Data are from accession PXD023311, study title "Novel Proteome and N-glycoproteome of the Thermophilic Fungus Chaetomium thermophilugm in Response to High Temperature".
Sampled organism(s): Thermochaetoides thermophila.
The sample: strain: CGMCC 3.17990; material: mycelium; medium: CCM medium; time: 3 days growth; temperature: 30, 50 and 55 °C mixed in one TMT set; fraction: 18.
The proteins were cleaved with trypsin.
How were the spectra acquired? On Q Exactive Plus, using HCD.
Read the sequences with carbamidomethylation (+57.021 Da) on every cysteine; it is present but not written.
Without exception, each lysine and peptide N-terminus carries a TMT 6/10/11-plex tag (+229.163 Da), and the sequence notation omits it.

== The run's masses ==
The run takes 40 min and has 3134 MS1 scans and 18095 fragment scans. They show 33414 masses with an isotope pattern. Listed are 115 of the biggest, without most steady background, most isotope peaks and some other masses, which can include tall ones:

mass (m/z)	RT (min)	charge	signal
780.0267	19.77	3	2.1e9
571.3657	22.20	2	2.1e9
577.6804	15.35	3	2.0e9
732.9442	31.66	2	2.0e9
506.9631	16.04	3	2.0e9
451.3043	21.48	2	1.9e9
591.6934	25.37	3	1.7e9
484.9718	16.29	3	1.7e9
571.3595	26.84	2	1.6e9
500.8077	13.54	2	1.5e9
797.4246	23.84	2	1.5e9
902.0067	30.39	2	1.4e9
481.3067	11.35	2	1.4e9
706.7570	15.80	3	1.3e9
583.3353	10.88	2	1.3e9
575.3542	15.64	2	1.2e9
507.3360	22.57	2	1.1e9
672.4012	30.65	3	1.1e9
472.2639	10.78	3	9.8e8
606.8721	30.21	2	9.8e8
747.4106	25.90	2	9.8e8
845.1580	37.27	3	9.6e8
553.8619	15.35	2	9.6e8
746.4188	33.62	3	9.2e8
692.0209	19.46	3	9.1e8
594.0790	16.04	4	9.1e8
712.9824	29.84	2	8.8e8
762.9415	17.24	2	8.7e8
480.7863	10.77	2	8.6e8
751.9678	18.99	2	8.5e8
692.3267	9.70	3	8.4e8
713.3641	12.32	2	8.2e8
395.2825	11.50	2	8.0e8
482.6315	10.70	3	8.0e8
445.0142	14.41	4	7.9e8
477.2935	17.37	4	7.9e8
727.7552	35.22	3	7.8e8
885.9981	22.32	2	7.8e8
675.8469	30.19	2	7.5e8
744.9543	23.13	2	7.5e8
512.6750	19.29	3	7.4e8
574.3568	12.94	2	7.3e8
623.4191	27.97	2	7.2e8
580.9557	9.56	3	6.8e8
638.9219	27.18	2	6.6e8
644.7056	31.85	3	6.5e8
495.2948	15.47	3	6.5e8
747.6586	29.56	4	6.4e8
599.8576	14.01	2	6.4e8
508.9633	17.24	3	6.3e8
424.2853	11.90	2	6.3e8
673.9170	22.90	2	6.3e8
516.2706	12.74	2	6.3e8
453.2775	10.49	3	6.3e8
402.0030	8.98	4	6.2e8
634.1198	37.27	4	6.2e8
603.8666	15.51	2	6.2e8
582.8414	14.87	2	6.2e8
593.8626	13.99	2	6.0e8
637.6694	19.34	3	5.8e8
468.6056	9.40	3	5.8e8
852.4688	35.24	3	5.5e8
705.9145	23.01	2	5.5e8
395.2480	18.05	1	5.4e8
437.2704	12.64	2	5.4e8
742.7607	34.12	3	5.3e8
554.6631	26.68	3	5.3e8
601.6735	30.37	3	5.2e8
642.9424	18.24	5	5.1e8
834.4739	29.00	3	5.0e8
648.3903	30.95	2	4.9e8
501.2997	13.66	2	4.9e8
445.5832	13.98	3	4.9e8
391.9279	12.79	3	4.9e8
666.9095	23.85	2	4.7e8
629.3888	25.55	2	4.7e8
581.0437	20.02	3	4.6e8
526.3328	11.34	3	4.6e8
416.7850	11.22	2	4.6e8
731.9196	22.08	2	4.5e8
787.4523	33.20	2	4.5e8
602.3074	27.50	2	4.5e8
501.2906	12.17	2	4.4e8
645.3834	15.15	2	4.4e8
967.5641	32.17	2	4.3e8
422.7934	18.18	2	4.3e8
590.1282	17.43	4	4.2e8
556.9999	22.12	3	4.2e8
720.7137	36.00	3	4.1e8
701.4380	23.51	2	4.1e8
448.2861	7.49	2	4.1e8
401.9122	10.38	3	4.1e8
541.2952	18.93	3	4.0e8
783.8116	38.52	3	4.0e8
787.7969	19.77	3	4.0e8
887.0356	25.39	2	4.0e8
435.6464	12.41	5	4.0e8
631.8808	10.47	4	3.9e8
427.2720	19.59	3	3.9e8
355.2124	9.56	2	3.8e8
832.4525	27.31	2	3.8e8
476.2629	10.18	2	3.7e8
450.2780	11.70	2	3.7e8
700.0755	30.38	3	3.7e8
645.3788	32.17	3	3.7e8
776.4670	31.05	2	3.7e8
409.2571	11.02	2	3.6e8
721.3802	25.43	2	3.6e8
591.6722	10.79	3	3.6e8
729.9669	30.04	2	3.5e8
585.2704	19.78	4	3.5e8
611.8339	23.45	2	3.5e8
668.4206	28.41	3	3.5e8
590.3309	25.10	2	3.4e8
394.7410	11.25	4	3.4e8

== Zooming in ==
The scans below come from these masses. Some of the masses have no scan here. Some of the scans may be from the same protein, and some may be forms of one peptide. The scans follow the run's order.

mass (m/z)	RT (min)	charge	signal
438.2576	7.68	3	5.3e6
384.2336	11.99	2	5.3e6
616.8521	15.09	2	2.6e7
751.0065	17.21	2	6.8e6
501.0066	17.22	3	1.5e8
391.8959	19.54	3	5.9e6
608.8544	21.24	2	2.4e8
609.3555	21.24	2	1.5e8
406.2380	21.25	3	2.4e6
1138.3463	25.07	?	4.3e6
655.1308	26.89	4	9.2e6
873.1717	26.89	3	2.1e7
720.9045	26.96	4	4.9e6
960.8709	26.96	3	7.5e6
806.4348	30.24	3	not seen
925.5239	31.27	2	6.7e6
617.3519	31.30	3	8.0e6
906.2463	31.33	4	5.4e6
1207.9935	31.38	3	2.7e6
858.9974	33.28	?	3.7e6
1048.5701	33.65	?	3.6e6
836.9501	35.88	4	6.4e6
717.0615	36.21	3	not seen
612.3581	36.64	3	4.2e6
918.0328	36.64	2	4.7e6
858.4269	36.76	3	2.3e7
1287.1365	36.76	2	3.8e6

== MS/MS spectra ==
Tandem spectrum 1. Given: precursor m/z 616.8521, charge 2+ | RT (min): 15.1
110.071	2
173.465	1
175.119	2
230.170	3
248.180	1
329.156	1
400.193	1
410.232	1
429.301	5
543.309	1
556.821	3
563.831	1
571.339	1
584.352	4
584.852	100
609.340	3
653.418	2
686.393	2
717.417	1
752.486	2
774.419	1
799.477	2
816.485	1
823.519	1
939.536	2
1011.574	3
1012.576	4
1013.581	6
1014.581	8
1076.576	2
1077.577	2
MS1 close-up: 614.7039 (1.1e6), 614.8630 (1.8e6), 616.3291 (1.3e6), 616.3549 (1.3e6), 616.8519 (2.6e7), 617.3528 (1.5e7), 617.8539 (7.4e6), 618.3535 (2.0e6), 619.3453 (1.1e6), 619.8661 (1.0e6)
Top hit: GM[Oxidation]IGIVAGGGR
Reliability: probable
Source protein: 60S ribosomal protein L2-like protein (CTHT_0023090, G0S4P8, Chaetomium thermophilum)
Marked peaks: y1 at 175.119, y8 at 686.393, y9 at 799.477, b5 at 717.417, b6 at 816.485, y4-NH3 at 329.156, y5-NH3 at 400.193, b5-CH4SO at 653.418, b6-CH4SO at 752.486, b7-CH4SO at 823.519, precursor-CH4SO^2 at 584.852, tag ion at 230.170

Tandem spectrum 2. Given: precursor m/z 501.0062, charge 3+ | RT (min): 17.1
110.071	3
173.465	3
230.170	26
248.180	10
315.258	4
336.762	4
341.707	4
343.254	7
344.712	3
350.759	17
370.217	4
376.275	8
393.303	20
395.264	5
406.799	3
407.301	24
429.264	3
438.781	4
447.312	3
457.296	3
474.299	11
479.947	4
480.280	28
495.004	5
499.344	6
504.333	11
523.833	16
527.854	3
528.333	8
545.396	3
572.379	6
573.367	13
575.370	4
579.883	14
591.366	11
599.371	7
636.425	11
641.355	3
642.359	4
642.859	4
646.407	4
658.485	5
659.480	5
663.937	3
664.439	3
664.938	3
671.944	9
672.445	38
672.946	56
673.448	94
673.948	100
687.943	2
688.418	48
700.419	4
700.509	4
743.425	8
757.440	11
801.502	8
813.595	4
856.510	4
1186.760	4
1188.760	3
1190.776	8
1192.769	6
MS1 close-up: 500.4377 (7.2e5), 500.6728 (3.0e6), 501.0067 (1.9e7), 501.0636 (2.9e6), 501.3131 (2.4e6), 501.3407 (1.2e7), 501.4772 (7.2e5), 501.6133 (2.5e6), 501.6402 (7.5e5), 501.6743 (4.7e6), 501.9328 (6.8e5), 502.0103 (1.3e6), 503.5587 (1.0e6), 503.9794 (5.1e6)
Top hit: IKLPSGAK
Reliability: secure
Source protein: 60S ribosomal protein L2-like protein (CTHT_0023090, G0S4P8, Chaetomium thermophilum)
Marked peaks: y1 at 376.275, y2 at 447.312, y3 at 504.333, y4 at 591.366, y5 at 688.418, y5^2 at 344.712, y6 at 801.502, y7^2 at 579.883, b1 at 343.254, b2 at 700.509, b2^2 at 350.759, b3 at 813.595, b3^2 at 407.301, b5^2 at 499.344, b6^2 at 527.854, a1 at 315.258, precursor-H2O^3 at 495.004, tag ion at 230.170

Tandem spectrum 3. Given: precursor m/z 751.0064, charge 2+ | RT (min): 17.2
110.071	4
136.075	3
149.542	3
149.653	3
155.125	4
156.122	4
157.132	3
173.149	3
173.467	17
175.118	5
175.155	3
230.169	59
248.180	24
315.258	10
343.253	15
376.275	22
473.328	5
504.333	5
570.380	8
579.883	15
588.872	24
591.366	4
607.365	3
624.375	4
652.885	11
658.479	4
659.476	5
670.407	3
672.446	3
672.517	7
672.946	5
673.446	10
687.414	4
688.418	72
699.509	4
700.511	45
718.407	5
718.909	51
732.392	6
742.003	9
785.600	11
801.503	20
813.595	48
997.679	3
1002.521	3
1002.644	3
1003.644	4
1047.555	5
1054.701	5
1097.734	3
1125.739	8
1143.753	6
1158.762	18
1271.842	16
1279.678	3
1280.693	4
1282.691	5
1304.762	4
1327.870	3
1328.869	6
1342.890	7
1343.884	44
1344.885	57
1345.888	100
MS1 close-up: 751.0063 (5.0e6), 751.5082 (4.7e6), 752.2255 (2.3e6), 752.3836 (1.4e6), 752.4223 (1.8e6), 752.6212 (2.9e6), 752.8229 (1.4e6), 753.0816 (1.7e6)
The same neutral mass as scan 2, in a different charge state and at about the same time. The peaks in common include that scan's b2, b3, y1, y3, y4, y5, y6 and y7^2.
Top hit: IKLPSGAK
Reliability: secure
Source protein: 60S ribosomal protein L2-like protein (CTHT_0023090, G0S4P8, Chaetomium thermophilum)
Marked peaks: y1 at 376.275, y3 at 504.333, y4 at 591.366, y5 at 688.418, y6 at 801.503, y7 at 1158.762, y7^2 at 579.883, b1 at 343.253, b2 at 700.511, b3 at 813.595, b5 at 997.679, b6 at 1054.701, b7 at 1125.739, y5-H2O at 670.407, a1 at 315.258, a2 at 672.517, a3 at 785.600, precursor-H2O^2 at 742.003, tag ion at 230.169

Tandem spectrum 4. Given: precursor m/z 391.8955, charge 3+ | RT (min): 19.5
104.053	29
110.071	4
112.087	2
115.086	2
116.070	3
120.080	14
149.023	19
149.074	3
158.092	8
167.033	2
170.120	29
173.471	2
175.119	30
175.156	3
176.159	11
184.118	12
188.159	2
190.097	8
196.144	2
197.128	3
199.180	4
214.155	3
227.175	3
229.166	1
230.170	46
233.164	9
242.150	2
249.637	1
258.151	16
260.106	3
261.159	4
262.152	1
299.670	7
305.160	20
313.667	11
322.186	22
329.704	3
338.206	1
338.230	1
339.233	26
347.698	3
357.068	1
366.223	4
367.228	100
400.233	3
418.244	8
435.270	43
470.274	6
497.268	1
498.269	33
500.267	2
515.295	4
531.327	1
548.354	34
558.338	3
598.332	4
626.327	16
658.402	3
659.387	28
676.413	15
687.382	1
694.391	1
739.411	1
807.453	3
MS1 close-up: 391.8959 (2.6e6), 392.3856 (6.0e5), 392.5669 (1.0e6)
Top hit: HMQILFR
Reliability: secure
Source protein: Uncharacterized protein (CTHT_0057700, G0SCL9, Chaetomium thermophilum)
Marked peaks: y1 at 175.119, y2 at 322.186, y3 at 435.270, y4 at 548.354, y5 at 676.413, y6 at 807.453, b1 at 367.228, b1^2 at 184.118, b2 at 498.269, b2^2 at 249.637, b3 at 626.327, b3^2 at 313.667, b4 at 739.411, y1-NH3 at 158.092, y2-NH3 at 305.160, y3-NH3 at 418.244, y4-NH3 at 531.327, y5-NH3 at 659.387, a1 at 339.233, a2 at 470.274, a3 at 598.332, internal-IL-CO at 199.180, internal-QI-CO at 214.155, internal-IL at 227.175, internal-LF-CO at 233.164, internal-QI at 242.150, internal-MQ at 260.106, internal-LF at 261.159, imm(M) at 104.053, imm(H) at 110.071, imm(R-NH3) at 112.087, imm(F) at 120.080, tag ion at 230.170

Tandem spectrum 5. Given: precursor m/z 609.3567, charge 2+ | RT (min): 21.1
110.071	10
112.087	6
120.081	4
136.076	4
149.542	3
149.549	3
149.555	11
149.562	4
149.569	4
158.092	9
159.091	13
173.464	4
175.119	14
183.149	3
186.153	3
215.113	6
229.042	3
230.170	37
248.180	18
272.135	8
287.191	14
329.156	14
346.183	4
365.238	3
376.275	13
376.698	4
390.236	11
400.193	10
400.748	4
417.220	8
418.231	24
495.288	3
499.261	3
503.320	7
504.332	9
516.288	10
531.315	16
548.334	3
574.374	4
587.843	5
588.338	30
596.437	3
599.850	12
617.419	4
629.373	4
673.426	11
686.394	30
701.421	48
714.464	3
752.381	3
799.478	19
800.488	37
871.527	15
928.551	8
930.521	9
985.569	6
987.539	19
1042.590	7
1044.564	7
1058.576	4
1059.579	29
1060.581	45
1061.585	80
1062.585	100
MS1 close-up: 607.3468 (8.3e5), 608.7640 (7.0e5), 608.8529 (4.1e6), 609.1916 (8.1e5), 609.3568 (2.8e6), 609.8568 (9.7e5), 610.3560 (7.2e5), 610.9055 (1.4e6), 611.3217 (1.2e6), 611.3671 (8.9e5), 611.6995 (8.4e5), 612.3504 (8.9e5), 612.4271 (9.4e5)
Top hit: GMIGIVAGGGR isolated at M+1
Reliability: secure
Source protein: 60S ribosomal protein L2-like protein (CTHT_0023090, G0S4P8, Chaetomium thermophilum)
Marked peaks: y1 at 175.119, y4 at 346.183, y5 at 417.220, y6 at 516.288, y7 at 629.373, y8 at 686.394, y9 at 799.478, y10 at 930.521, b1 at 287.191, b2 at 418.231, b3 at 531.315, b4 at 588.338, b5 at 701.421, b6 at 800.488, b7 at 871.527, b8 at 928.551, b9 at 985.569, b10 at 1042.590, y1-NH3 at 158.092, y2-NH3 at 215.113, y3-NH3 at 272.135, y4-NH3 at 329.156, y5-NH3 at 400.193, y6-NH3 at 499.261, a2 at 390.236, a3 at 503.320, a5 at 673.426, precursor-H2O^2 at 599.850, imm(R-NH3) at 112.087, tag ion at 230.170

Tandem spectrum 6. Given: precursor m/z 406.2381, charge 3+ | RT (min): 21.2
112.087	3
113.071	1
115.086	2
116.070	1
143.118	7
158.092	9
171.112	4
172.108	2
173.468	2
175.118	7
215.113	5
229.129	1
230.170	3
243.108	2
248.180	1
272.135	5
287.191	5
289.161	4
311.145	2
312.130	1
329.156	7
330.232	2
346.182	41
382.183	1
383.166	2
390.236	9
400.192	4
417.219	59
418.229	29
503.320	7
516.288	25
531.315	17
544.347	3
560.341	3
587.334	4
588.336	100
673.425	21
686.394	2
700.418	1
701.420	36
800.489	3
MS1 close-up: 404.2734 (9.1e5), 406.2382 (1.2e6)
Relative to scan 1, this peptide measures about 16.00 Da lighter. The peaks in common include scan 1's y1 and y8. Moved by the same mass: that scan's b5 to 701.420, b6 to 800.489.
Top hit: GMIGIVAGGGR
Reliability: secure
Source protein: 60S ribosomal protein L2-like protein (CTHT_0023090, G0S4P8, Chaetomium thermophilum)
Marked peaks: y1 at 175.118, y3 at 289.161, y4 at 346.182, y5 at 417.219, y6 at 516.288, y8 at 686.394, b1 at 287.191, b2 at 418.229, b3 at 531.315, b4 at 588.336, b5 at 701.420, b6 at 800.489, y1-NH3 at 158.092, y2-NH3 at 215.113, y3-NH3 at 272.135, y4-NH3 at 329.156, y5-NH3 at 400.192, a2 at 390.236, a3 at 503.320, a4 at 560.341, a5 at 673.425, internal-IG-CO at 143.118, internal-IG at 171.112, internal-AGGG at 243.108, imm(R-NH3) at 112.087, tag ion at 230.170

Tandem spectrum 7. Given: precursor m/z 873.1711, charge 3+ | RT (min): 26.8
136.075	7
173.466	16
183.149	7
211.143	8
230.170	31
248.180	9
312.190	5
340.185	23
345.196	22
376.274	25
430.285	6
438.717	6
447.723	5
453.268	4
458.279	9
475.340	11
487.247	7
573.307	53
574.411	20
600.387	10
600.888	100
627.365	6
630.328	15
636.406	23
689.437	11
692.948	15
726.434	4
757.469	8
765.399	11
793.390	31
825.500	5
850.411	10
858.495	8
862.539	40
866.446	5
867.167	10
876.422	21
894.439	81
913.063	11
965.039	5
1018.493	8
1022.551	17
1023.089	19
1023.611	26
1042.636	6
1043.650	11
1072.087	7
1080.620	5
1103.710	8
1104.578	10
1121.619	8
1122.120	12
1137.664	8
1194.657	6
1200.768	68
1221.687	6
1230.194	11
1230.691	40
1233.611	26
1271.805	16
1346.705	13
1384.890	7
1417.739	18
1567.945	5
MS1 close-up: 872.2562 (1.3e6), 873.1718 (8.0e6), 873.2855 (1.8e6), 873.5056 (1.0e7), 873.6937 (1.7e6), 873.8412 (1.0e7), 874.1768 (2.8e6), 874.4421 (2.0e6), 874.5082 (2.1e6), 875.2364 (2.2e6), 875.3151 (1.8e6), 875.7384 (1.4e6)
Top hit: DIDGYTPLELAPGKDVVK
Reliability: secure
Source protein: Putative proteasome regulatory protein (CTHT_0008900, G0S065, Chaetomium thermophilum)
Marked peaks: y1 at 376.274, y2 at 475.340, y3 at 574.411, y4 at 689.437, y6 at 1103.710, y7 at 1200.768, y7^2 at 600.888, y8 at 1271.805, y8^2 at 636.406, y9 at 1384.890, y9^2 at 692.948, y10^2 at 757.469, y12^2 at 862.539, y13^2 at 913.063, y16^2 at 1080.620, b1 at 345.196, b2 at 458.279, b3 at 573.307, b4 at 630.328, b5 at 793.390, b6 at 894.439, b8 at 1104.578, b9 at 1233.611, b10 at 1346.705, b11 at 1417.739, b14^2 at 965.039, b15^2 at 1022.551, b16^2 at 1072.087, b17^2 at 1121.619, b6-H2O at 876.422, a2 at 430.285, a5 at 765.399, a6 at 866.446, precursor-H2O^3 at 867.167, internal-PL-CO at 183.149, internal-PL at 211.143, internal-TPL at 312.190, internal-PLE at 340.185, internal-PLEL at 453.268, internal-PGKD at 627.365, internal-PGKDV at 726.434, internal-PGKDVV at 825.500, imm(Y) at 136.075, tag ion at 230.170, b17^2 isotope at 1122.120

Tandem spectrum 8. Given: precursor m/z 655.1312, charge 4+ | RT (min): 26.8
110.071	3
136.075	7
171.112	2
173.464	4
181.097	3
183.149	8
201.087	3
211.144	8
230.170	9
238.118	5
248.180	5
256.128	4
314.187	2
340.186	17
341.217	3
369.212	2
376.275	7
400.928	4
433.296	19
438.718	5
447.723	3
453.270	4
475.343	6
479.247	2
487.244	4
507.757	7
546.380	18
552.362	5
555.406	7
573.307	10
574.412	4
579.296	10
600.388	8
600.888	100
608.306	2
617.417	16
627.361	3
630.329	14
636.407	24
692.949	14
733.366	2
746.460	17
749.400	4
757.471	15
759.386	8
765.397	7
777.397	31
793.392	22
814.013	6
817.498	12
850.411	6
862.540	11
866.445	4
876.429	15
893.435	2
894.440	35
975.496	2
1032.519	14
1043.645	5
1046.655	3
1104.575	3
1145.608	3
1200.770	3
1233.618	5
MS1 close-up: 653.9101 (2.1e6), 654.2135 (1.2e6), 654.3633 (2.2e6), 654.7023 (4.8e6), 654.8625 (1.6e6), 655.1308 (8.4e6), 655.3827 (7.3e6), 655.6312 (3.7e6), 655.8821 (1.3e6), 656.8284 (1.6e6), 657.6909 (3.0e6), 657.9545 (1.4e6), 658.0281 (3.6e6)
The same neutral mass as scan 7, at another charge and at about the same time. Shared peaks include that scan's y2, y3, y7, y7^2, y8^2, y9^2, y10^2 and y12^2.
Top hit: DIDGYTPLELAPGKDVVK
Reliability: secure
Source protein: Putative proteasome regulatory protein (CTHT_0008900, G0S065, Chaetomium thermophilum)
Marked peaks: y1 at 376.275, y2 at 475.343, y3 at 574.412, y6^2 at 552.362, y7 at 1200.770, y7^2 at 600.888, y7^3 at 400.928, y8^2 at 636.407, y9^2 at 692.949, y10^2 at 757.471, y11^2 at 814.013, y12^2 at 862.540, b3 at 573.307, b4 at 630.329, b5 at 793.392, b6 at 894.440, b8 at 1104.575, b9 at 1233.618, b6-H2O at 876.429, a5 at 765.397, a6 at 866.445, internal-PL-CO at 183.149, internal-PL at 211.144, internal-PLE at 340.186, internal-PLEL at 453.270, internal-PGKD at 627.361, imm(Y) at 136.075, tag ion at 230.170

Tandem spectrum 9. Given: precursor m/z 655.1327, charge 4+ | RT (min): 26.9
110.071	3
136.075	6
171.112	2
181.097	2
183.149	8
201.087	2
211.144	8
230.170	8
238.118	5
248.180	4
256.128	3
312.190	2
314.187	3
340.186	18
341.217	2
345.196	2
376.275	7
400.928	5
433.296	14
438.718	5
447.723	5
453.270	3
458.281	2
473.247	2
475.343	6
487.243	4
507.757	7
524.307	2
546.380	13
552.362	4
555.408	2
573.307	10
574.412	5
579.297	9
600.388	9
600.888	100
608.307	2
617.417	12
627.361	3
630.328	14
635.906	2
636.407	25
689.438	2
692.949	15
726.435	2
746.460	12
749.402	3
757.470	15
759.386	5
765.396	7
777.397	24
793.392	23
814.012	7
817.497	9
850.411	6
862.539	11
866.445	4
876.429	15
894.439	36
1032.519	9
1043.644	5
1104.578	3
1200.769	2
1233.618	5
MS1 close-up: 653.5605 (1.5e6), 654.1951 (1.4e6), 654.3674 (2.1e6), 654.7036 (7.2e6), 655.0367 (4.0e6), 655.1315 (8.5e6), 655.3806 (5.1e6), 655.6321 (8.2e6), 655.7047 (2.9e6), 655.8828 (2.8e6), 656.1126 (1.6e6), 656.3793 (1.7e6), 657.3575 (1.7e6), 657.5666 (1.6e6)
The same precursor as scan 8 and at about the same time. Shared peaks include that scan's y7, y7^2, y7^3, y8^2, y9^2, y10^2, y11^2 and y12^2.
Top hit: DIDGYTPLELAPGKDVVK
Reliability: secure
Source protein: Putative proteasome regulatory protein (CTHT_0008900, G0S065, Chaetomium thermophilum)
Marked peaks: y1 at 376.275, y2 at 475.343, y3 at 574.412, y4 at 689.438, y6^2 at 552.362, y7 at 1200.769, y7^2 at 600.888, y7^3 at 400.928, y8^2 at 636.407, y9^2 at 692.949, y10^2 at 757.470, y11^2 at 814.012, y12^2 at 862.539, b1 at 345.196, b2 at 458.281, b3 at 573.307, b4 at 630.328, b5 at 793.392, b6 at 894.439, b8 at 1104.578, b9 at 1233.618, b6-H2O at 876.429, a5 at 765.396, a6 at 866.445, internal-PL-CO at 183.149, internal-PL at 211.144, internal-TPL at 312.190, internal-PLE at 340.186, internal-PLEL at 453.270, internal-PLELA at 524.307, internal-PGKD at 627.361, internal-PGKDV at 726.435, imm(Y) at 136.075, tag ion at 230.170

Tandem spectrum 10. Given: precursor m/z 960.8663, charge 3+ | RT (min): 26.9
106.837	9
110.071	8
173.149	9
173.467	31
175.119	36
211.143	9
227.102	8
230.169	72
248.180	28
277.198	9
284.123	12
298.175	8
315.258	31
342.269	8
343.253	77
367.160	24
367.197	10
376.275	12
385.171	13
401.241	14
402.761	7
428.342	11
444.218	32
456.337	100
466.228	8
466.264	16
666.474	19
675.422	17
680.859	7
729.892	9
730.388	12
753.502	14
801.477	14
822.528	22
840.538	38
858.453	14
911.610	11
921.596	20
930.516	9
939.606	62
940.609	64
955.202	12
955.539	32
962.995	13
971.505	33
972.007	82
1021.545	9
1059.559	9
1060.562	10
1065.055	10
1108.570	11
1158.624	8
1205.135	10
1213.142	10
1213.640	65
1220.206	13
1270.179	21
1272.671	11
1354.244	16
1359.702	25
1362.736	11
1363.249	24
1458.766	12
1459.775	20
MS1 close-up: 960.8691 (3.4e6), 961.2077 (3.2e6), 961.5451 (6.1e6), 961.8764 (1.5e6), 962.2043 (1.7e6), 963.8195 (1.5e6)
Top hit: ILPLSSVPEGTVVSNVEEKPGDR
Reliability: probable
Source protein: 60S ribosomal protein L2-like protein (CTHT_0023090, G0S4P8, Chaetomium thermophilum)
Marked peaks: y1 at 175.119, y4 at 444.218, y5 at 801.477, y5^2 at 401.241, y6 at 930.516, y7 at 1059.559, y8 at 1158.624, y9 at 1272.671, y10 at 1359.702, y11 at 1458.766, y11^2 at 729.892, y14^2 at 858.453, y16^2 at 971.505, y21^2 at 1213.142, b1 at 343.253, b2 at 456.337, b4 at 666.474, b5 at 753.502, b6 at 840.538, b7 at 939.606, y16-NH3^2 at 962.995, b6-H2O at 822.528, b7-H2O at 921.596, a1 at 315.258, a2 at 428.342, a7 at 911.610, precursor-NH3^3 at 955.202, internal-LP at 211.143, internal-PE at 227.102, internal-PEG at 284.123, internal-PLS at 298.175, internal-PEGT at 385.171, tag ion at 230.169, y11^2 isotope at 730.388, b7 isotope at 940.609, precursor-NH3^3 isotope at 955.539, y7 isotope at 1060.562, y11 isotope at 1459.775

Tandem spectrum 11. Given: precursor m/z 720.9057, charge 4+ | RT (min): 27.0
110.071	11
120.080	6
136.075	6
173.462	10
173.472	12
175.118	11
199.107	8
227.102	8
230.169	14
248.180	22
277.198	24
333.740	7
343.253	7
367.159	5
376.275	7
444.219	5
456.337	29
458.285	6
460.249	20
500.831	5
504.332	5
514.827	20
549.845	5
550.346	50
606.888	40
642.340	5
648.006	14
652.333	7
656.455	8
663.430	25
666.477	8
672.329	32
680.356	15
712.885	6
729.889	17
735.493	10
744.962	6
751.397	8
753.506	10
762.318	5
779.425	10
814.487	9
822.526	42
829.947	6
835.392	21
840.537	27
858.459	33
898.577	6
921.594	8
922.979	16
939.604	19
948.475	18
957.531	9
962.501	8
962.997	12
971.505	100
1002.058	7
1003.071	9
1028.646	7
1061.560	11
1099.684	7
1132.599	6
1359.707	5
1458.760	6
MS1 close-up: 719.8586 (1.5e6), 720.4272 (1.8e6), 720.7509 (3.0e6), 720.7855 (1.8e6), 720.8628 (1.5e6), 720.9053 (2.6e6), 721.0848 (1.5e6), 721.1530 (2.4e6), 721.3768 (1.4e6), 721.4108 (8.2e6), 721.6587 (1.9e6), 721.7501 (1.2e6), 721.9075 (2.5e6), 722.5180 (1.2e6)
Same neutral mass as scan 10, at another charge and at about the same time. Shared peaks include scan 10's b7, y1, y4, y10, y11, y11^2, y14^2 and y16^2.
Top hit: ILPLSSVPEGTVVSNVEEKPGDR
Reliability: secure
Source protein: 60S ribosomal protein L2-like protein (CTHT_0023090, G0S4P8, Chaetomium thermophilum)
Marked peaks: y1 at 175.118, y4 at 444.219, y10 at 1359.707, y10^2 at 680.356, y11 at 1458.760, y11^2 at 729.889, y12^2 at 779.425, y13^2 at 829.947, y14^2 at 858.459, y15^2 at 922.979, y16^2 at 971.505, y16^3 at 648.006, b1 at 343.253, b2 at 456.337, b4 at 666.477, b5 at 753.506, b6 at 840.537, b7 at 939.604, y16-H2O^2 at 962.501, y16-NH3^2 at 962.997, b5-H2O at 735.493, b6-H2O at 822.526, b7-H2O at 921.594, internal-PE-CO at 199.107, internal-PE at 227.102, tag ion at 230.169

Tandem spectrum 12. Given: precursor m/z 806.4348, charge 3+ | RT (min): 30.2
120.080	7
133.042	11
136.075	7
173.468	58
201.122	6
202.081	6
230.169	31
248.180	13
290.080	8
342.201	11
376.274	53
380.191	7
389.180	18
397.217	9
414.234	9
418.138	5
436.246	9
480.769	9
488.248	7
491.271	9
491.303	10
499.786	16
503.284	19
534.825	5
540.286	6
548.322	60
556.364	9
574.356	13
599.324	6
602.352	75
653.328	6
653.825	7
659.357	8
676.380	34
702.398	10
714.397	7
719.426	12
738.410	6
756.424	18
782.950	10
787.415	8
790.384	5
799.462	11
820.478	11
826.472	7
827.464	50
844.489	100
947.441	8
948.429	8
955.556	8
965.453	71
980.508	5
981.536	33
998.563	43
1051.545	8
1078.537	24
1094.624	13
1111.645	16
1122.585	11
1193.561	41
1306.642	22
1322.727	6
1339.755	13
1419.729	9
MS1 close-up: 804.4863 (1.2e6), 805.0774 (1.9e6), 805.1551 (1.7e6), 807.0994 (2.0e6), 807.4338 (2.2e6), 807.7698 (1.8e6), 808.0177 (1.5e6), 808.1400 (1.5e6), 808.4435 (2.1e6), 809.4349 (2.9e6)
Top hit: unknown

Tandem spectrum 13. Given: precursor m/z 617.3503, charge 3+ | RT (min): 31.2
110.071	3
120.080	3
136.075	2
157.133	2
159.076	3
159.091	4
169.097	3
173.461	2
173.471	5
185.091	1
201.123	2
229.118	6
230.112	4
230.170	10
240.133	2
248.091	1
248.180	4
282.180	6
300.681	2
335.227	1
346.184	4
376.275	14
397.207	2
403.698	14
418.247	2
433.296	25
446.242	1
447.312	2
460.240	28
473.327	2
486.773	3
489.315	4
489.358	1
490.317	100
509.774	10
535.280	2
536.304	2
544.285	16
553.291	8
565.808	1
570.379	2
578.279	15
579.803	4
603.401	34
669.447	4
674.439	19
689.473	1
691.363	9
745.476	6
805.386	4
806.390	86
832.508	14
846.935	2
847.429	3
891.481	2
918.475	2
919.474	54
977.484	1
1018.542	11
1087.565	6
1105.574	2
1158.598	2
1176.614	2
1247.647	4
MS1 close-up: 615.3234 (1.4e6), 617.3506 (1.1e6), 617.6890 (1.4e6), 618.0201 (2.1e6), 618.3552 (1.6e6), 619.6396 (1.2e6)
Top hit: STCIDLVSAALGGK
Reliability: secure
Source protein: allantoicase (CTHT_0002780, G0RZF5, Chaetomium thermophilum)
Marked peaks: y1 at 376.275, y2 at 433.296, y3 at 490.317, y4 at 603.401, y5 at 674.439, y6 at 745.476, y7 at 832.508, b2 at 418.247, b3 at 578.279, b4 at 691.363, b5 at 806.390, b6 at 919.474, b7 at 1018.542, b8 at 1105.574, b9 at 1176.614, b10 at 1247.647, b8-H2O at 1087.565, b9-H2O at 1158.598, a6 at 891.481, internal-SA at 159.076, internal-ID-CO at 201.123, internal-ID at 229.118, internal-SAA at 230.112, tag ion at 230.170

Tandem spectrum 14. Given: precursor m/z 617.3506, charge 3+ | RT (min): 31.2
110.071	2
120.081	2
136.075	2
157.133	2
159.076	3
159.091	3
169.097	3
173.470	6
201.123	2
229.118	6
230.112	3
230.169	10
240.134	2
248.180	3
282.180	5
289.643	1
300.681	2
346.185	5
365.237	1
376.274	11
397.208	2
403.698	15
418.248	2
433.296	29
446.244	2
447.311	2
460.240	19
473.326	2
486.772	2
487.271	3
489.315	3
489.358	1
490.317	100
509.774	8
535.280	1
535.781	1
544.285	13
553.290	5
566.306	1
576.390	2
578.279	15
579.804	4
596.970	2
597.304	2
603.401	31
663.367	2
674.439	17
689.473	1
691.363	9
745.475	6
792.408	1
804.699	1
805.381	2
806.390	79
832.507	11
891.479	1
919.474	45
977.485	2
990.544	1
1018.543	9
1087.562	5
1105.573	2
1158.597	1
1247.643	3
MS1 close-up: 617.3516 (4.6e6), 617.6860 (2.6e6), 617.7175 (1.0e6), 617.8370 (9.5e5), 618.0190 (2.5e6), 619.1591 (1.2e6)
The same precursor as scan 13 and at about the same time. Shared peaks include scan 13's b10, y1, y2, y3, y4, y5, y6 and y7.
Top hit: STCIDLVSAALGGK
Reliability: secure
Source protein: allantoicase (CTHT_0002780, G0RZF5, Chaetomium thermophilum)
Marked peaks: y1 at 376.274, y2 at 433.296, y3 at 490.317, y4 at 603.401, y5 at 674.439, y6 at 745.475, y7 at 832.507, b2 at 418.248, b3 at 578.279, b4 at 691.363, b5 at 806.390, b6 at 919.474, b7 at 1018.543, b8 at 1105.573, b10 at 1247.643, b8-H2O at 1087.562, b9-H2O at 1158.597, a4 at 663.367, a6 at 891.479, a7 at 990.544, internal-SA at 159.076, internal-ID-CO at 201.123, internal-ID at 229.118, internal-SAA at 230.112, tag ion at 230.169

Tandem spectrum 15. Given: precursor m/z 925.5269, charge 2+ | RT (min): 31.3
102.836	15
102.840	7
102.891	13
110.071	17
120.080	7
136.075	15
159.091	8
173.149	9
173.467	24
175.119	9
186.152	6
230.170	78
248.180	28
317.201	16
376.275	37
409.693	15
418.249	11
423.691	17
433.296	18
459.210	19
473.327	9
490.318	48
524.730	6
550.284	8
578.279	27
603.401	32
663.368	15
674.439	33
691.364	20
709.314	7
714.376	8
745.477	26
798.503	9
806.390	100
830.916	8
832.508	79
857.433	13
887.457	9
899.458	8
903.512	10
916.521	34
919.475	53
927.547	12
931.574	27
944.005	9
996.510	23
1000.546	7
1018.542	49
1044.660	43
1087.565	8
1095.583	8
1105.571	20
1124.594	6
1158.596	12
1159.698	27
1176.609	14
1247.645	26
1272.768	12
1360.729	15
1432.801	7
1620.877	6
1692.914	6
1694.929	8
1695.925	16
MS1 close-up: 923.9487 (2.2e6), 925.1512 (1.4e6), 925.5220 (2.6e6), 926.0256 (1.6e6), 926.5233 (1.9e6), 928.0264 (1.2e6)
The same neutral mass as scan 14, at another charge and at about the same time. Shared peaks include that scan's b10, y1, y2, y3, y4, y5, y6 and y7.
Top hit: STCIDLVSAALGGK
Reliability: secure
Source protein: allantoicase (CTHT_0002780, G0RZF5, Chaetomium thermophilum)
Marked peaks: y1 at 376.275, y2 at 433.296, y3 at 490.318, y4 at 603.401, y5 at 674.439, y6 at 745.477, y7 at 832.508, y8 at 931.574, y9 at 1044.660, y11 at 1272.768, y12 at 1432.801, b1 at 317.201, b2 at 418.249, b3 at 578.279, b4 at 691.364, b5 at 806.390, b6 at 919.475, b7 at 1018.542, b8 at 1105.571, b9 at 1176.609, b10 at 1247.645, b11 at 1360.729, b8-H2O at 1087.565, b9-H2O at 1158.596, a3 at 550.284, a4 at 663.368, precursor-H2O^2 at 916.521, tag ion at 230.170

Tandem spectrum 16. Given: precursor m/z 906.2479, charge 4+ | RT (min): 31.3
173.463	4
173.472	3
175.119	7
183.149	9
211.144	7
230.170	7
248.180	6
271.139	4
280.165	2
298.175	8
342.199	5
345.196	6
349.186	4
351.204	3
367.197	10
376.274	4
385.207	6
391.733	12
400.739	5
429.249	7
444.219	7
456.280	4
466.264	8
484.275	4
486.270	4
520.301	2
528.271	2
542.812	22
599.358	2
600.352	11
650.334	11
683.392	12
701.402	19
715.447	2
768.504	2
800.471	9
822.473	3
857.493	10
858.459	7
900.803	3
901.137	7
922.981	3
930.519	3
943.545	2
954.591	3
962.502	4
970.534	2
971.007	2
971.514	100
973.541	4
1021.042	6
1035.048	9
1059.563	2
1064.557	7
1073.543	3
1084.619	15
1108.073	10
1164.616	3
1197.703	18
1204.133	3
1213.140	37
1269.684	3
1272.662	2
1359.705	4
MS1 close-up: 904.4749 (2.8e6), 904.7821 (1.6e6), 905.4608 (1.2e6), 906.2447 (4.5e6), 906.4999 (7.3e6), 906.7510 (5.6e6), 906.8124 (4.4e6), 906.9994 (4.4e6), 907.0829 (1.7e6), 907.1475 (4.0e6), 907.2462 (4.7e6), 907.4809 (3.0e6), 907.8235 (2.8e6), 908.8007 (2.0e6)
Against scan 11, the neutral mass is about 741.37 Da heavier. Recurring here: that scan's y1, y4, y10, y14^2, y15^2 and y16^2. Moved by the same mass: that scan's b1 to 1084.619 (b9 here), b2 to 1197.703 (b10 here).
Top hit: N[Deamidated]AALTVGNILPLSSVPEGTVVSNVEEKPGDR
Reliability: secure
Source protein: 60S ribosomal protein L2-like protein (CTHT_0023090, G0S4P8, Chaetomium thermophilum)
Marked peaks: y1 at 175.119, y4 at 444.219, y6 at 930.519, y7 at 1059.563, y9 at 1272.662, y10 at 1359.705, y14^2 at 858.459, y15^2 at 922.981, y16^2 at 971.514, y17^2 at 1021.042, y18^2 at 1064.557, y19^2 at 1108.073, y20^2 at 1164.616, y21^2 at 1213.140, y22^2 at 1269.684, b1 at 345.196, b4 at 600.352, b5 at 701.402, b6 at 800.471, b7 at 857.493, b9 at 1084.619, b10 at 1197.703, y16-H2O^2 at 962.502, y21-H2O^2 at 1204.133, b5-H2O at 683.392, internal-LP-CO at 183.149, internal-LP at 211.144, internal-VGN at 271.139, internal-PLS-H2O at 280.165, internal-PLS at 298.175, internal-PLSS at 385.207, internal-PLSSV at 484.275, tag ion at 230.170

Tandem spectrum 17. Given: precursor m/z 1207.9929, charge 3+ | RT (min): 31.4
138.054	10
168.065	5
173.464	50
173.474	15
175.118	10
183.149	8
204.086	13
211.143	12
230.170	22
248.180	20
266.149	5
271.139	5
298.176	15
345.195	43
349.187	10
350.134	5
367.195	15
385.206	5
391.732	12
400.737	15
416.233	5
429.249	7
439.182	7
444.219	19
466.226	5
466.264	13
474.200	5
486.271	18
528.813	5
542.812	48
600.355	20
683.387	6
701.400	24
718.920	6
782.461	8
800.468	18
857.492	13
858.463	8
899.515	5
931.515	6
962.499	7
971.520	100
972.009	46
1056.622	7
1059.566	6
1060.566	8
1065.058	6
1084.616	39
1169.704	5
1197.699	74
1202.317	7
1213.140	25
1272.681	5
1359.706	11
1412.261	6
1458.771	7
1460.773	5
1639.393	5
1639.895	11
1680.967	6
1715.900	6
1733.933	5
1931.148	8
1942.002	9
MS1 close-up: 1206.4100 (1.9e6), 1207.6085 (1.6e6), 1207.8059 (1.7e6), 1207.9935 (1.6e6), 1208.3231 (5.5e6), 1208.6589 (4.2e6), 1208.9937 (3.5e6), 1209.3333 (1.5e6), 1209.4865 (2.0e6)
The same neutral mass as scan 16, at another charge and at about the same time. Recurring here: scan 16's b10, y1, y4, y7, y9, y10, y14^2 and y21^2.
Top hit: N[Deamidated]AALTVGNILPLSSVPEGTVVSNVEEKPGDR
Reliability: secure
Source protein: 60S ribosomal protein L2-like protein (CTHT_0023090, G0S4P8, Chaetomium thermophilum)
Marked peaks: y1 at 175.118, y4 at 444.219, y7 at 1059.566, y9 at 1272.681, y10 at 1359.706, y11 at 1458.771, y14 at 1715.900, y14^2 at 858.463, y16 at 1942.002, y21^2 at 1213.140, y30^2 at 1639.393, b1 at 345.195, b2 at 416.233, b4 at 600.355, b5 at 701.400, b6 at 800.468, b7 at 857.492, b9 at 1084.616, b10 at 1197.699, b15 at 1680.967, y16-H2O^2 at 962.499, b5-H2O at 683.387, b6-H2O at 782.461, a9 at 1056.622, a10 at 1169.704, precursor-NH3^3 at 1202.317, internal-LP-CO at 183.149, internal-LP at 211.143, internal-VGN at 271.139, internal-PLS at 298.176, internal-PLSS at 385.206, tag ion at 230.170, y7 isotope at 1060.566, y30^2 isotope at 1639.895

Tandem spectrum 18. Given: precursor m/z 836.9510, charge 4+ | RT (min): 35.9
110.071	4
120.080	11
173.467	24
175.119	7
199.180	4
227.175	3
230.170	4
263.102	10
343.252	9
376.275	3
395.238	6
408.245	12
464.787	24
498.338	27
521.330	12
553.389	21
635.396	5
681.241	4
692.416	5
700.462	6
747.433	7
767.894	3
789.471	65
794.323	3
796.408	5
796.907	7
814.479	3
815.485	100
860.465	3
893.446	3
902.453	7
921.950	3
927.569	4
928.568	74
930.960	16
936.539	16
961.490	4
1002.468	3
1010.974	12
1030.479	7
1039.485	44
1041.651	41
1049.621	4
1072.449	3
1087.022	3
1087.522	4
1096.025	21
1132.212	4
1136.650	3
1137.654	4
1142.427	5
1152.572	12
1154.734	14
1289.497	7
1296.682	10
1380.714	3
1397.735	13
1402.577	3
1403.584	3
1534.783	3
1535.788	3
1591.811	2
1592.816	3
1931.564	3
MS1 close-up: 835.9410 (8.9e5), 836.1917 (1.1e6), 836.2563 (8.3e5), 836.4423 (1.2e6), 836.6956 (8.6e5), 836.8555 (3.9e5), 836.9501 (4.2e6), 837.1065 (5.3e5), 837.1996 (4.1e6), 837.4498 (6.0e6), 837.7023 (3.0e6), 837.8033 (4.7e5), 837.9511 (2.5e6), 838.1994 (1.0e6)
Top hit: LPIFDLLLLGCGPDGHTCSLFPGHPLLR
Reliability: secure
Source protein: 6-phosphogluconolactonase (CTHT_0025400, G0S5Y8, Chaetomium thermophilum)
Marked peaks: y1 at 175.119, y4 at 498.338, y5 at 635.396, y6 at 692.416, y7 at 789.471, y7^2 at 395.238, y8 at 936.539, y9 at 1049.621, y10 at 1136.650, y11 at 1296.682, y12 at 1397.735, y13 at 1534.783, y13^2 at 767.894, y14 at 1591.811, y14^2 at 796.408, y16^2 at 902.453, y17^2 at 930.960, y18^2 at 1010.974, y19^2 at 1039.485, y20^2 at 1096.025, y21^2 at 1152.572, b1 at 343.252, b3 at 553.389, b4 at 700.462, b5 at 815.485, b6 at 928.568, b7 at 1041.651, b8 at 1154.734, y12-NH3 at 1380.714, y16-H2O^2 at 893.446, y17-H2O^2 at 921.950, y18-NH3^2 at 1002.468, y19-H2O^2 at 1030.479, y20-H2O^2 at 1087.022, y20-NH3^2 at 1087.522, internal-LL-CO at 199.180, internal-LL at 227.175, internal-FD at 263.102, imm(H) at 110.071, imm(F) at 120.080, tag ion at 230.170, y14^2 isotope at 796.907, y10 isotope at 1137.654, y13 isotope at 1535.788, y14 isotope at 1592.816

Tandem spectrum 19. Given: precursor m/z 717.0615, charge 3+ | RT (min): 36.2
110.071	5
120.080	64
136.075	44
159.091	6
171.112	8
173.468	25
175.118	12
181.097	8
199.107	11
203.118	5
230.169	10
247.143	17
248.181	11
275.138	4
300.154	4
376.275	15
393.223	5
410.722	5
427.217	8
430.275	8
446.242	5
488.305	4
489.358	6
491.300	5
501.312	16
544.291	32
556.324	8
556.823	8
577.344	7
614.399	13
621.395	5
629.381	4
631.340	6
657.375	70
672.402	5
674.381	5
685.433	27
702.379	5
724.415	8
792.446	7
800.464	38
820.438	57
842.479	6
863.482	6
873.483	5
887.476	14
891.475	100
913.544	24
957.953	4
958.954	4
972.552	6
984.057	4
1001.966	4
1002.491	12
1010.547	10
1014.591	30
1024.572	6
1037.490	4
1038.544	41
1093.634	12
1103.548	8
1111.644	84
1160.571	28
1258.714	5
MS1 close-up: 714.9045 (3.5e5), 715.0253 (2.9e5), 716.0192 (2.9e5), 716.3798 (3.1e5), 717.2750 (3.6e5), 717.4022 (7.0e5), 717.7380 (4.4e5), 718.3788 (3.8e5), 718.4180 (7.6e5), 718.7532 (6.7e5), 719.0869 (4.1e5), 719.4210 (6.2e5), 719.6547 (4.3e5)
Top hit: QAN[Deamidated]LYAFPTIDALAAALR
Reliability: favoured
Next best: Q[Deamidated]ANLYAFPTIDALAAALR [outside chance]
Positional isomers that this scan does not fully resolve.
Source protein: 6-phosphogluconolactonase (CTHT_0025400, G0S5Y8, Chaetomium thermophilum)
Marked peaks for the leading candidate: y1 at 175.118, y4 at 430.275, y5 at 501.312, y6 at 614.399, y7 at 685.433, y8 at 800.464, y9 at 913.544, y10 at 1014.591, y11 at 1111.644, y11^2 at 556.324, y12 at 1258.714, b3 at 544.291, b4 at 657.375, b5 at 820.438, b6 at 891.475, b7 at 1038.544, y11-H2O at 1093.634, y17-H2O^2 at 887.476, a4 at 629.381, a5 at 792.446, a6 at 863.482, a7 at 1010.547, internal-PT-CO at 171.112, internal-PT-H2O at 181.097, internal-PT at 199.107, internal-AN[Deamidated]L at 300.154, internal-PTID at 427.217, imm(F) at 120.080, imm(Y) at 136.075, tag ion at 230.169, y11^2 isotope at 556.823

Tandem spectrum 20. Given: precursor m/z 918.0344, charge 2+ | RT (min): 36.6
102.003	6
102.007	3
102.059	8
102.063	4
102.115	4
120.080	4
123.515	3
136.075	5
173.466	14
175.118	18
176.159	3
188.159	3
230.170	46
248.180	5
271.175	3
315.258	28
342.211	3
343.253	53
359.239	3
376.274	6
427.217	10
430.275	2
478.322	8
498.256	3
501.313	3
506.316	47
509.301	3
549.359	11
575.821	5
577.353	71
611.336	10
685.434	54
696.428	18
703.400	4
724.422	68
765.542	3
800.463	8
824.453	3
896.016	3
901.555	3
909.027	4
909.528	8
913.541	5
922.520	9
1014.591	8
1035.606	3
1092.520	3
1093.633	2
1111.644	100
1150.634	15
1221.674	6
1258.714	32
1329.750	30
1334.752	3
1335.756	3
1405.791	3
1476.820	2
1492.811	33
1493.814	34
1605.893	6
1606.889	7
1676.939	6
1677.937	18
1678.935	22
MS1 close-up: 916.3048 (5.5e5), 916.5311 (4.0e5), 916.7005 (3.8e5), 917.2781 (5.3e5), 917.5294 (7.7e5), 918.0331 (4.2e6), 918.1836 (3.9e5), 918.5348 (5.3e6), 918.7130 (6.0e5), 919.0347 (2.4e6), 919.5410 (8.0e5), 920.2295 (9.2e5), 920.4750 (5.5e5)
Top hit: LYAFPTIDALAAALR
Reliability: secure
Source protein: 6-phosphogluconolactonase (CTHT_0025400, G0S5Y8, Chaetomium thermophilum)
Marked peaks: y1 at 175.118, y3 at 359.239, y4 at 430.275, y5 at 501.313, y7 at 685.434, y8 at 800.463, y9 at 913.541, y10 at 1014.591, y11 at 1111.644, y12 at 1258.714, y13 at 1329.750, y14 at 1492.811, b1 at 343.253, b2 at 506.316, b3 at 577.353, b4 at 724.422, b6 at 922.520, b7 at 1035.606, b8 at 1150.634, b9 at 1221.674, b10 at 1334.752, b11 at 1405.791, b12 at 1476.820, y2-NH3 at 271.175, y3-NH3 at 342.211, y11-H2O at 1093.633, a1 at 315.258, a2 at 478.322, a3 at 549.359, a4 at 696.428, precursor-H2O^2 at 909.027, precursor-NH3^2 at 909.528, internal-PTID at 427.217, internal-PTIDA at 498.256, internal-PTIDAL at 611.336, imm(F) at 120.080, imm(Y) at 136.075, tag ion at 230.170, b10 isotope at 1335.756, y14 isotope at 1493.814

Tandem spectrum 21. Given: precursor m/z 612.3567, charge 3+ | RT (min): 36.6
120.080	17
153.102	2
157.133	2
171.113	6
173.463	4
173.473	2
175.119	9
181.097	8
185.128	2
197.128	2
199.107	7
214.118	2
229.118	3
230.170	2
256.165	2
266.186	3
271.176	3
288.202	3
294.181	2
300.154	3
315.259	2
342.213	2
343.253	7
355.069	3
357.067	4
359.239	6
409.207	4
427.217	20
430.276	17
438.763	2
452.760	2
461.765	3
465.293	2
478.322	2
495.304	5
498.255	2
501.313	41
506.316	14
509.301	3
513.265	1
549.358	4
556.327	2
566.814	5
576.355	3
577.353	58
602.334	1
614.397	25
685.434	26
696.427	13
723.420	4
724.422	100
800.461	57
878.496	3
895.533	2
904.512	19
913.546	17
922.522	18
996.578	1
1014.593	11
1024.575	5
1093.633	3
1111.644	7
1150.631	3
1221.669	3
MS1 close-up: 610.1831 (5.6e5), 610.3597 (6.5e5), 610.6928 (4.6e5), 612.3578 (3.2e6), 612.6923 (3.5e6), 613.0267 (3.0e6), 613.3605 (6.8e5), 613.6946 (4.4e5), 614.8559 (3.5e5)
The same neutral mass as scan 20, at another charge and at about the same time. Shared peaks include scan 20's y3, y4, y5, y7, y8, y9, y10 and y11.
Top hit: LYAFPTIDALAAALR
Reliability: secure
Source protein: 6-phosphogluconolactonase (CTHT_0025400, G0S5Y8, Chaetomium thermophilum)
Marked peaks: y1 at 175.119, y2 at 288.202, y3 at 359.239, y4 at 430.276, y5 at 501.313, y6 at 614.397, y7 at 685.434, y8 at 800.461, y9 at 913.546, y10 at 1014.593, y11 at 1111.644, y11^2 at 556.327, b1 at 343.253, b2 at 506.316, b3 at 577.353, b4 at 724.422, b6 at 922.522, b8 at 1150.631, b9 at 1221.669, y2-NH3 at 271.176, y3-NH3 at 342.213, y9-H2O at 895.533, y10-H2O at 996.578, y11-H2O at 1093.633, b6-H2O at 904.512, a1 at 315.259, a2 at 478.322, a3 at 549.358, a4 at 696.427, internal-AL-CO at 157.133, internal-PT-CO at 171.113, internal-PT-H2O at 181.097, internal-AL at 185.128, internal-PT at 199.107, internal-AAA at 214.118, internal-ID at 229.118, internal-ALA at 256.165, internal-IDA at 300.154, internal-PTID at 427.217, internal-PTIDA at 498.255, imm(F) at 120.080, tag ion at 230.170

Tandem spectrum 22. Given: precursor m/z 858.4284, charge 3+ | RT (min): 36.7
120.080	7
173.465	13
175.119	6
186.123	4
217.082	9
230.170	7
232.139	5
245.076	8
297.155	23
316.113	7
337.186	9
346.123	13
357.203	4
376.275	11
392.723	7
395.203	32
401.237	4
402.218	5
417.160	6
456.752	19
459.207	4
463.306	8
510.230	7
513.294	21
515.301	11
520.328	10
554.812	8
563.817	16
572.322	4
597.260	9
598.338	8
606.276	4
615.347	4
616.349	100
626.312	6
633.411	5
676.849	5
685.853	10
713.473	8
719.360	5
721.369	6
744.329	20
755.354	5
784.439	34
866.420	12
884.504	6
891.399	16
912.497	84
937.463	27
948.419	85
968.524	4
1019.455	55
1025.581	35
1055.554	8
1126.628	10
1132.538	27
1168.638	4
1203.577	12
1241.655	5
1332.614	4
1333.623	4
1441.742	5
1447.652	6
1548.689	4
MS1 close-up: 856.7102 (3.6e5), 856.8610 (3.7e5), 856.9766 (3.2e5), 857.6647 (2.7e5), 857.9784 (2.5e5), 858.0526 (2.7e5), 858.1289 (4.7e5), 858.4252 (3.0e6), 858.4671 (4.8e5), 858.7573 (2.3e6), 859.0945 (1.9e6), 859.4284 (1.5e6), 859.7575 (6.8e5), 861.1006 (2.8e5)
Top hit: GDLTPAQITDEALAGFFSDYGR
Reliability: secure
Source protein: dihydroorotase (CTHT_0063400, G0SED9, Chaetomium thermophilum)
Marked peaks: y1 at 175.119, y2 at 232.139, y3 at 395.203, y4 at 510.230, y5 at 597.260, y6 at 744.329, y7 at 891.399, y8 at 948.419, y9 at 1019.455, y10 at 1132.538, y11 at 1203.577, y12 at 1332.614, y13 at 1447.652, y14 at 1548.689, b2 at 402.218, b3 at 515.301, b4 at 616.349, b6 at 784.439, b7 at 912.497, b8 at 1025.581, b9 at 1126.628, b10 at 1241.655, b12 at 1441.742, b4-H2O at 598.338, a7 at 884.504, internal-TD at 217.082, internal-DE at 245.076, internal-PAQ at 297.155, internal-DEA at 316.113, internal-TDE at 346.123, internal-TDEA at 417.160, internal-ITDE at 459.207, internal-PAQITD at 626.312, imm(F) at 120.080, tag ion at 230.170, y12 isotope at 1333.623

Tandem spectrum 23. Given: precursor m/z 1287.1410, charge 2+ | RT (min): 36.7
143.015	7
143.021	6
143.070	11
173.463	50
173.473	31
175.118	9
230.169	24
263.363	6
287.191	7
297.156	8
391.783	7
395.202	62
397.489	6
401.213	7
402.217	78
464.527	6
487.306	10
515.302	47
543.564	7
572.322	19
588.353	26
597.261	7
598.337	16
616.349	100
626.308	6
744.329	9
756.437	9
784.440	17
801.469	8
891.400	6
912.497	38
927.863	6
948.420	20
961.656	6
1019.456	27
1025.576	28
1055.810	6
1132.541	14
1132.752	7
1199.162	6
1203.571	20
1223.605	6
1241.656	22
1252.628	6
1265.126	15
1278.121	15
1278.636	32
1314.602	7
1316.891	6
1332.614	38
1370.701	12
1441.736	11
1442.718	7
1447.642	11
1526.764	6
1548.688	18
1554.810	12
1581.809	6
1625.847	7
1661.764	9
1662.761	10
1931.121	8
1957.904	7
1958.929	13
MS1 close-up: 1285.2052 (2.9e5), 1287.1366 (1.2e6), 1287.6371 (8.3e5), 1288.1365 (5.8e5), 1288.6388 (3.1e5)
Same neutral mass as scan 22, in a different charge state and at about the same time. Recurring here: scan 22's y7, y8, y9, y10, y11, y12, y13 and y14.
Top hit: GDLTPAQITDEALAGFFSDYGR
Reliability: secure
Source protein: dihydroorotase (CTHT_0063400, G0SED9, Chaetomium thermophilum)
Marked peaks: y1 at 175.118, y3 at 395.202, y5 at 597.261, y6 at 744.329, y7 at 891.400, y8 at 948.420, y9 at 1019.456, y10 at 1132.541, y11 at 1203.571, y12 at 1332.614, y13 at 1447.642, y14 at 1548.688, y15 at 1661.764, y18 at 1957.904, b1 at 287.191, b2 at 402.217, b3 at 515.302, b4 at 616.349, b6 at 784.440, b7 at 912.497, b8 at 1025.576, b10 at 1241.656, b11 at 1370.701, b12 at 1441.736, b13 at 1554.810, b14 at 1625.847, y12-H2O at 1314.602, b4-H2O at 598.337, a3 at 487.306, a4 at 588.353, precursor-H2O^2 at 1278.121, precursor-NH3^2 at 1278.636, internal-PAQ at 297.156, internal-PAQITD at 626.308, tag ion at 230.169, y15 isotope at 1662.761

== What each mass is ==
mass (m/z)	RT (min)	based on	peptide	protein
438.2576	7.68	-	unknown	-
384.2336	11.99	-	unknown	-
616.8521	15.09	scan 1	GM[Oxidation]IGIVAGGGR	60S ribosomal protein L2-like protein (G0S4P8)
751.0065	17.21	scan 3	IKLPSGAK	60S ribosomal protein L2-like protein (G0S4P8)
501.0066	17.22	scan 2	IKLPSGAK	60S ribosomal protein L2-like protein (G0S4P8)
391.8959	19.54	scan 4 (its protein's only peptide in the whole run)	HMQILFR	Uncharacterized protein (G0SCL9) (rests on one peptide)
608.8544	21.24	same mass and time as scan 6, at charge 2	GMIGIVAGGGR	60S ribosomal protein L2-like protein (G0S4P8)
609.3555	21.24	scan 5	GMIGIVAGGGR isolated at M+1	60S ribosomal protein L2-like protein (G0S4P8)
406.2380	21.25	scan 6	GMIGIVAGGGR	60S ribosomal protein L2-like protein (G0S4P8)
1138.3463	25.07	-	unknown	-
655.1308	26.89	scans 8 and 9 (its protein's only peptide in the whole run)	DIDGYTPLELAPGKDVVK	Putative proteasome regulatory protein (G0S065) (rests on one peptide)
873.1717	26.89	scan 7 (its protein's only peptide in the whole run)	DIDGYTPLELAPGKDVVK	Putative proteasome regulatory protein (G0S065) (rests on one peptide)
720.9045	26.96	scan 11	ILPLSSVPEGTVVSNVEEKPGDR	60S ribosomal protein L2-like protein (G0S4P8)
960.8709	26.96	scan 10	ILPLSSVPEGTVVSNVEEKPGDR	60S ribosomal protein L2-like protein (G0S4P8)
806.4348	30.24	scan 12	unknown	-
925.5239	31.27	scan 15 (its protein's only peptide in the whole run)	STCIDLVSAALGGK	allantoicase (G0RZF5) (rests on one peptide)
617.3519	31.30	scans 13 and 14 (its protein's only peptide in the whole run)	STCIDLVSAALGGK	allantoicase (G0RZF5) (rests on one peptide)
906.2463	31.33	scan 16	N[Deamidated]AALTVGNILPLSSVPEGTVVSNVEEKPGDR	60S ribosomal protein L2-like protein (G0S4P8)
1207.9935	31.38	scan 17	N[Deamidated]AALTVGNILPLSSVPEGTVVSNVEEKPGDR	60S ribosomal protein L2-like protein (G0S4P8)
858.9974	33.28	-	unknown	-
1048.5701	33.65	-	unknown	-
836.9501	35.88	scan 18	LPIFDLLLLGCGPDGHTCSLFPGHPLLR	6-phosphogluconolactonase (G0S5Y8)
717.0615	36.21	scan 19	QAN[Deamidated]LYAFPTIDALAAALR (site uncertain)	6-phosphogluconolactonase (G0S5Y8)
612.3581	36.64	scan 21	LYAFPTIDALAAALR	6-phosphogluconolactonase (G0S5Y8)
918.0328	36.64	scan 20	LYAFPTIDALAAALR	6-phosphogluconolactonase (G0S5Y8)
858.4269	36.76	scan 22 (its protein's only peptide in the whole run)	GDLTPAQITDEALAGFFSDYGR	dihydroorotase (G0SED9) (rests on one peptide)
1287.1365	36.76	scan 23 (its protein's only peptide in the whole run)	GDLTPAQITDEALAGFFSDYGR	dihydroorotase (G0SED9) (rests on one peptide)

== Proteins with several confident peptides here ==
- Scans 1, 2, 3, 5, 6, 10, 11, 16 and 17: 4 peptides of 60S ribosomal protein L2-like protein (CTHT_0023090, G0S4P8, Chaetomium thermophilum). These scans cover residues 93-123, 148-155 and 164-174 of its 254 residues.
- Scans 18, 19, 20 and 21: 3 peptides of 6-phosphogluconolactonase (CTHT_0025400, G0S5Y8, Chaetomium thermophilum). These scans cover residues 4-21 and 144-171 of its 261 residues.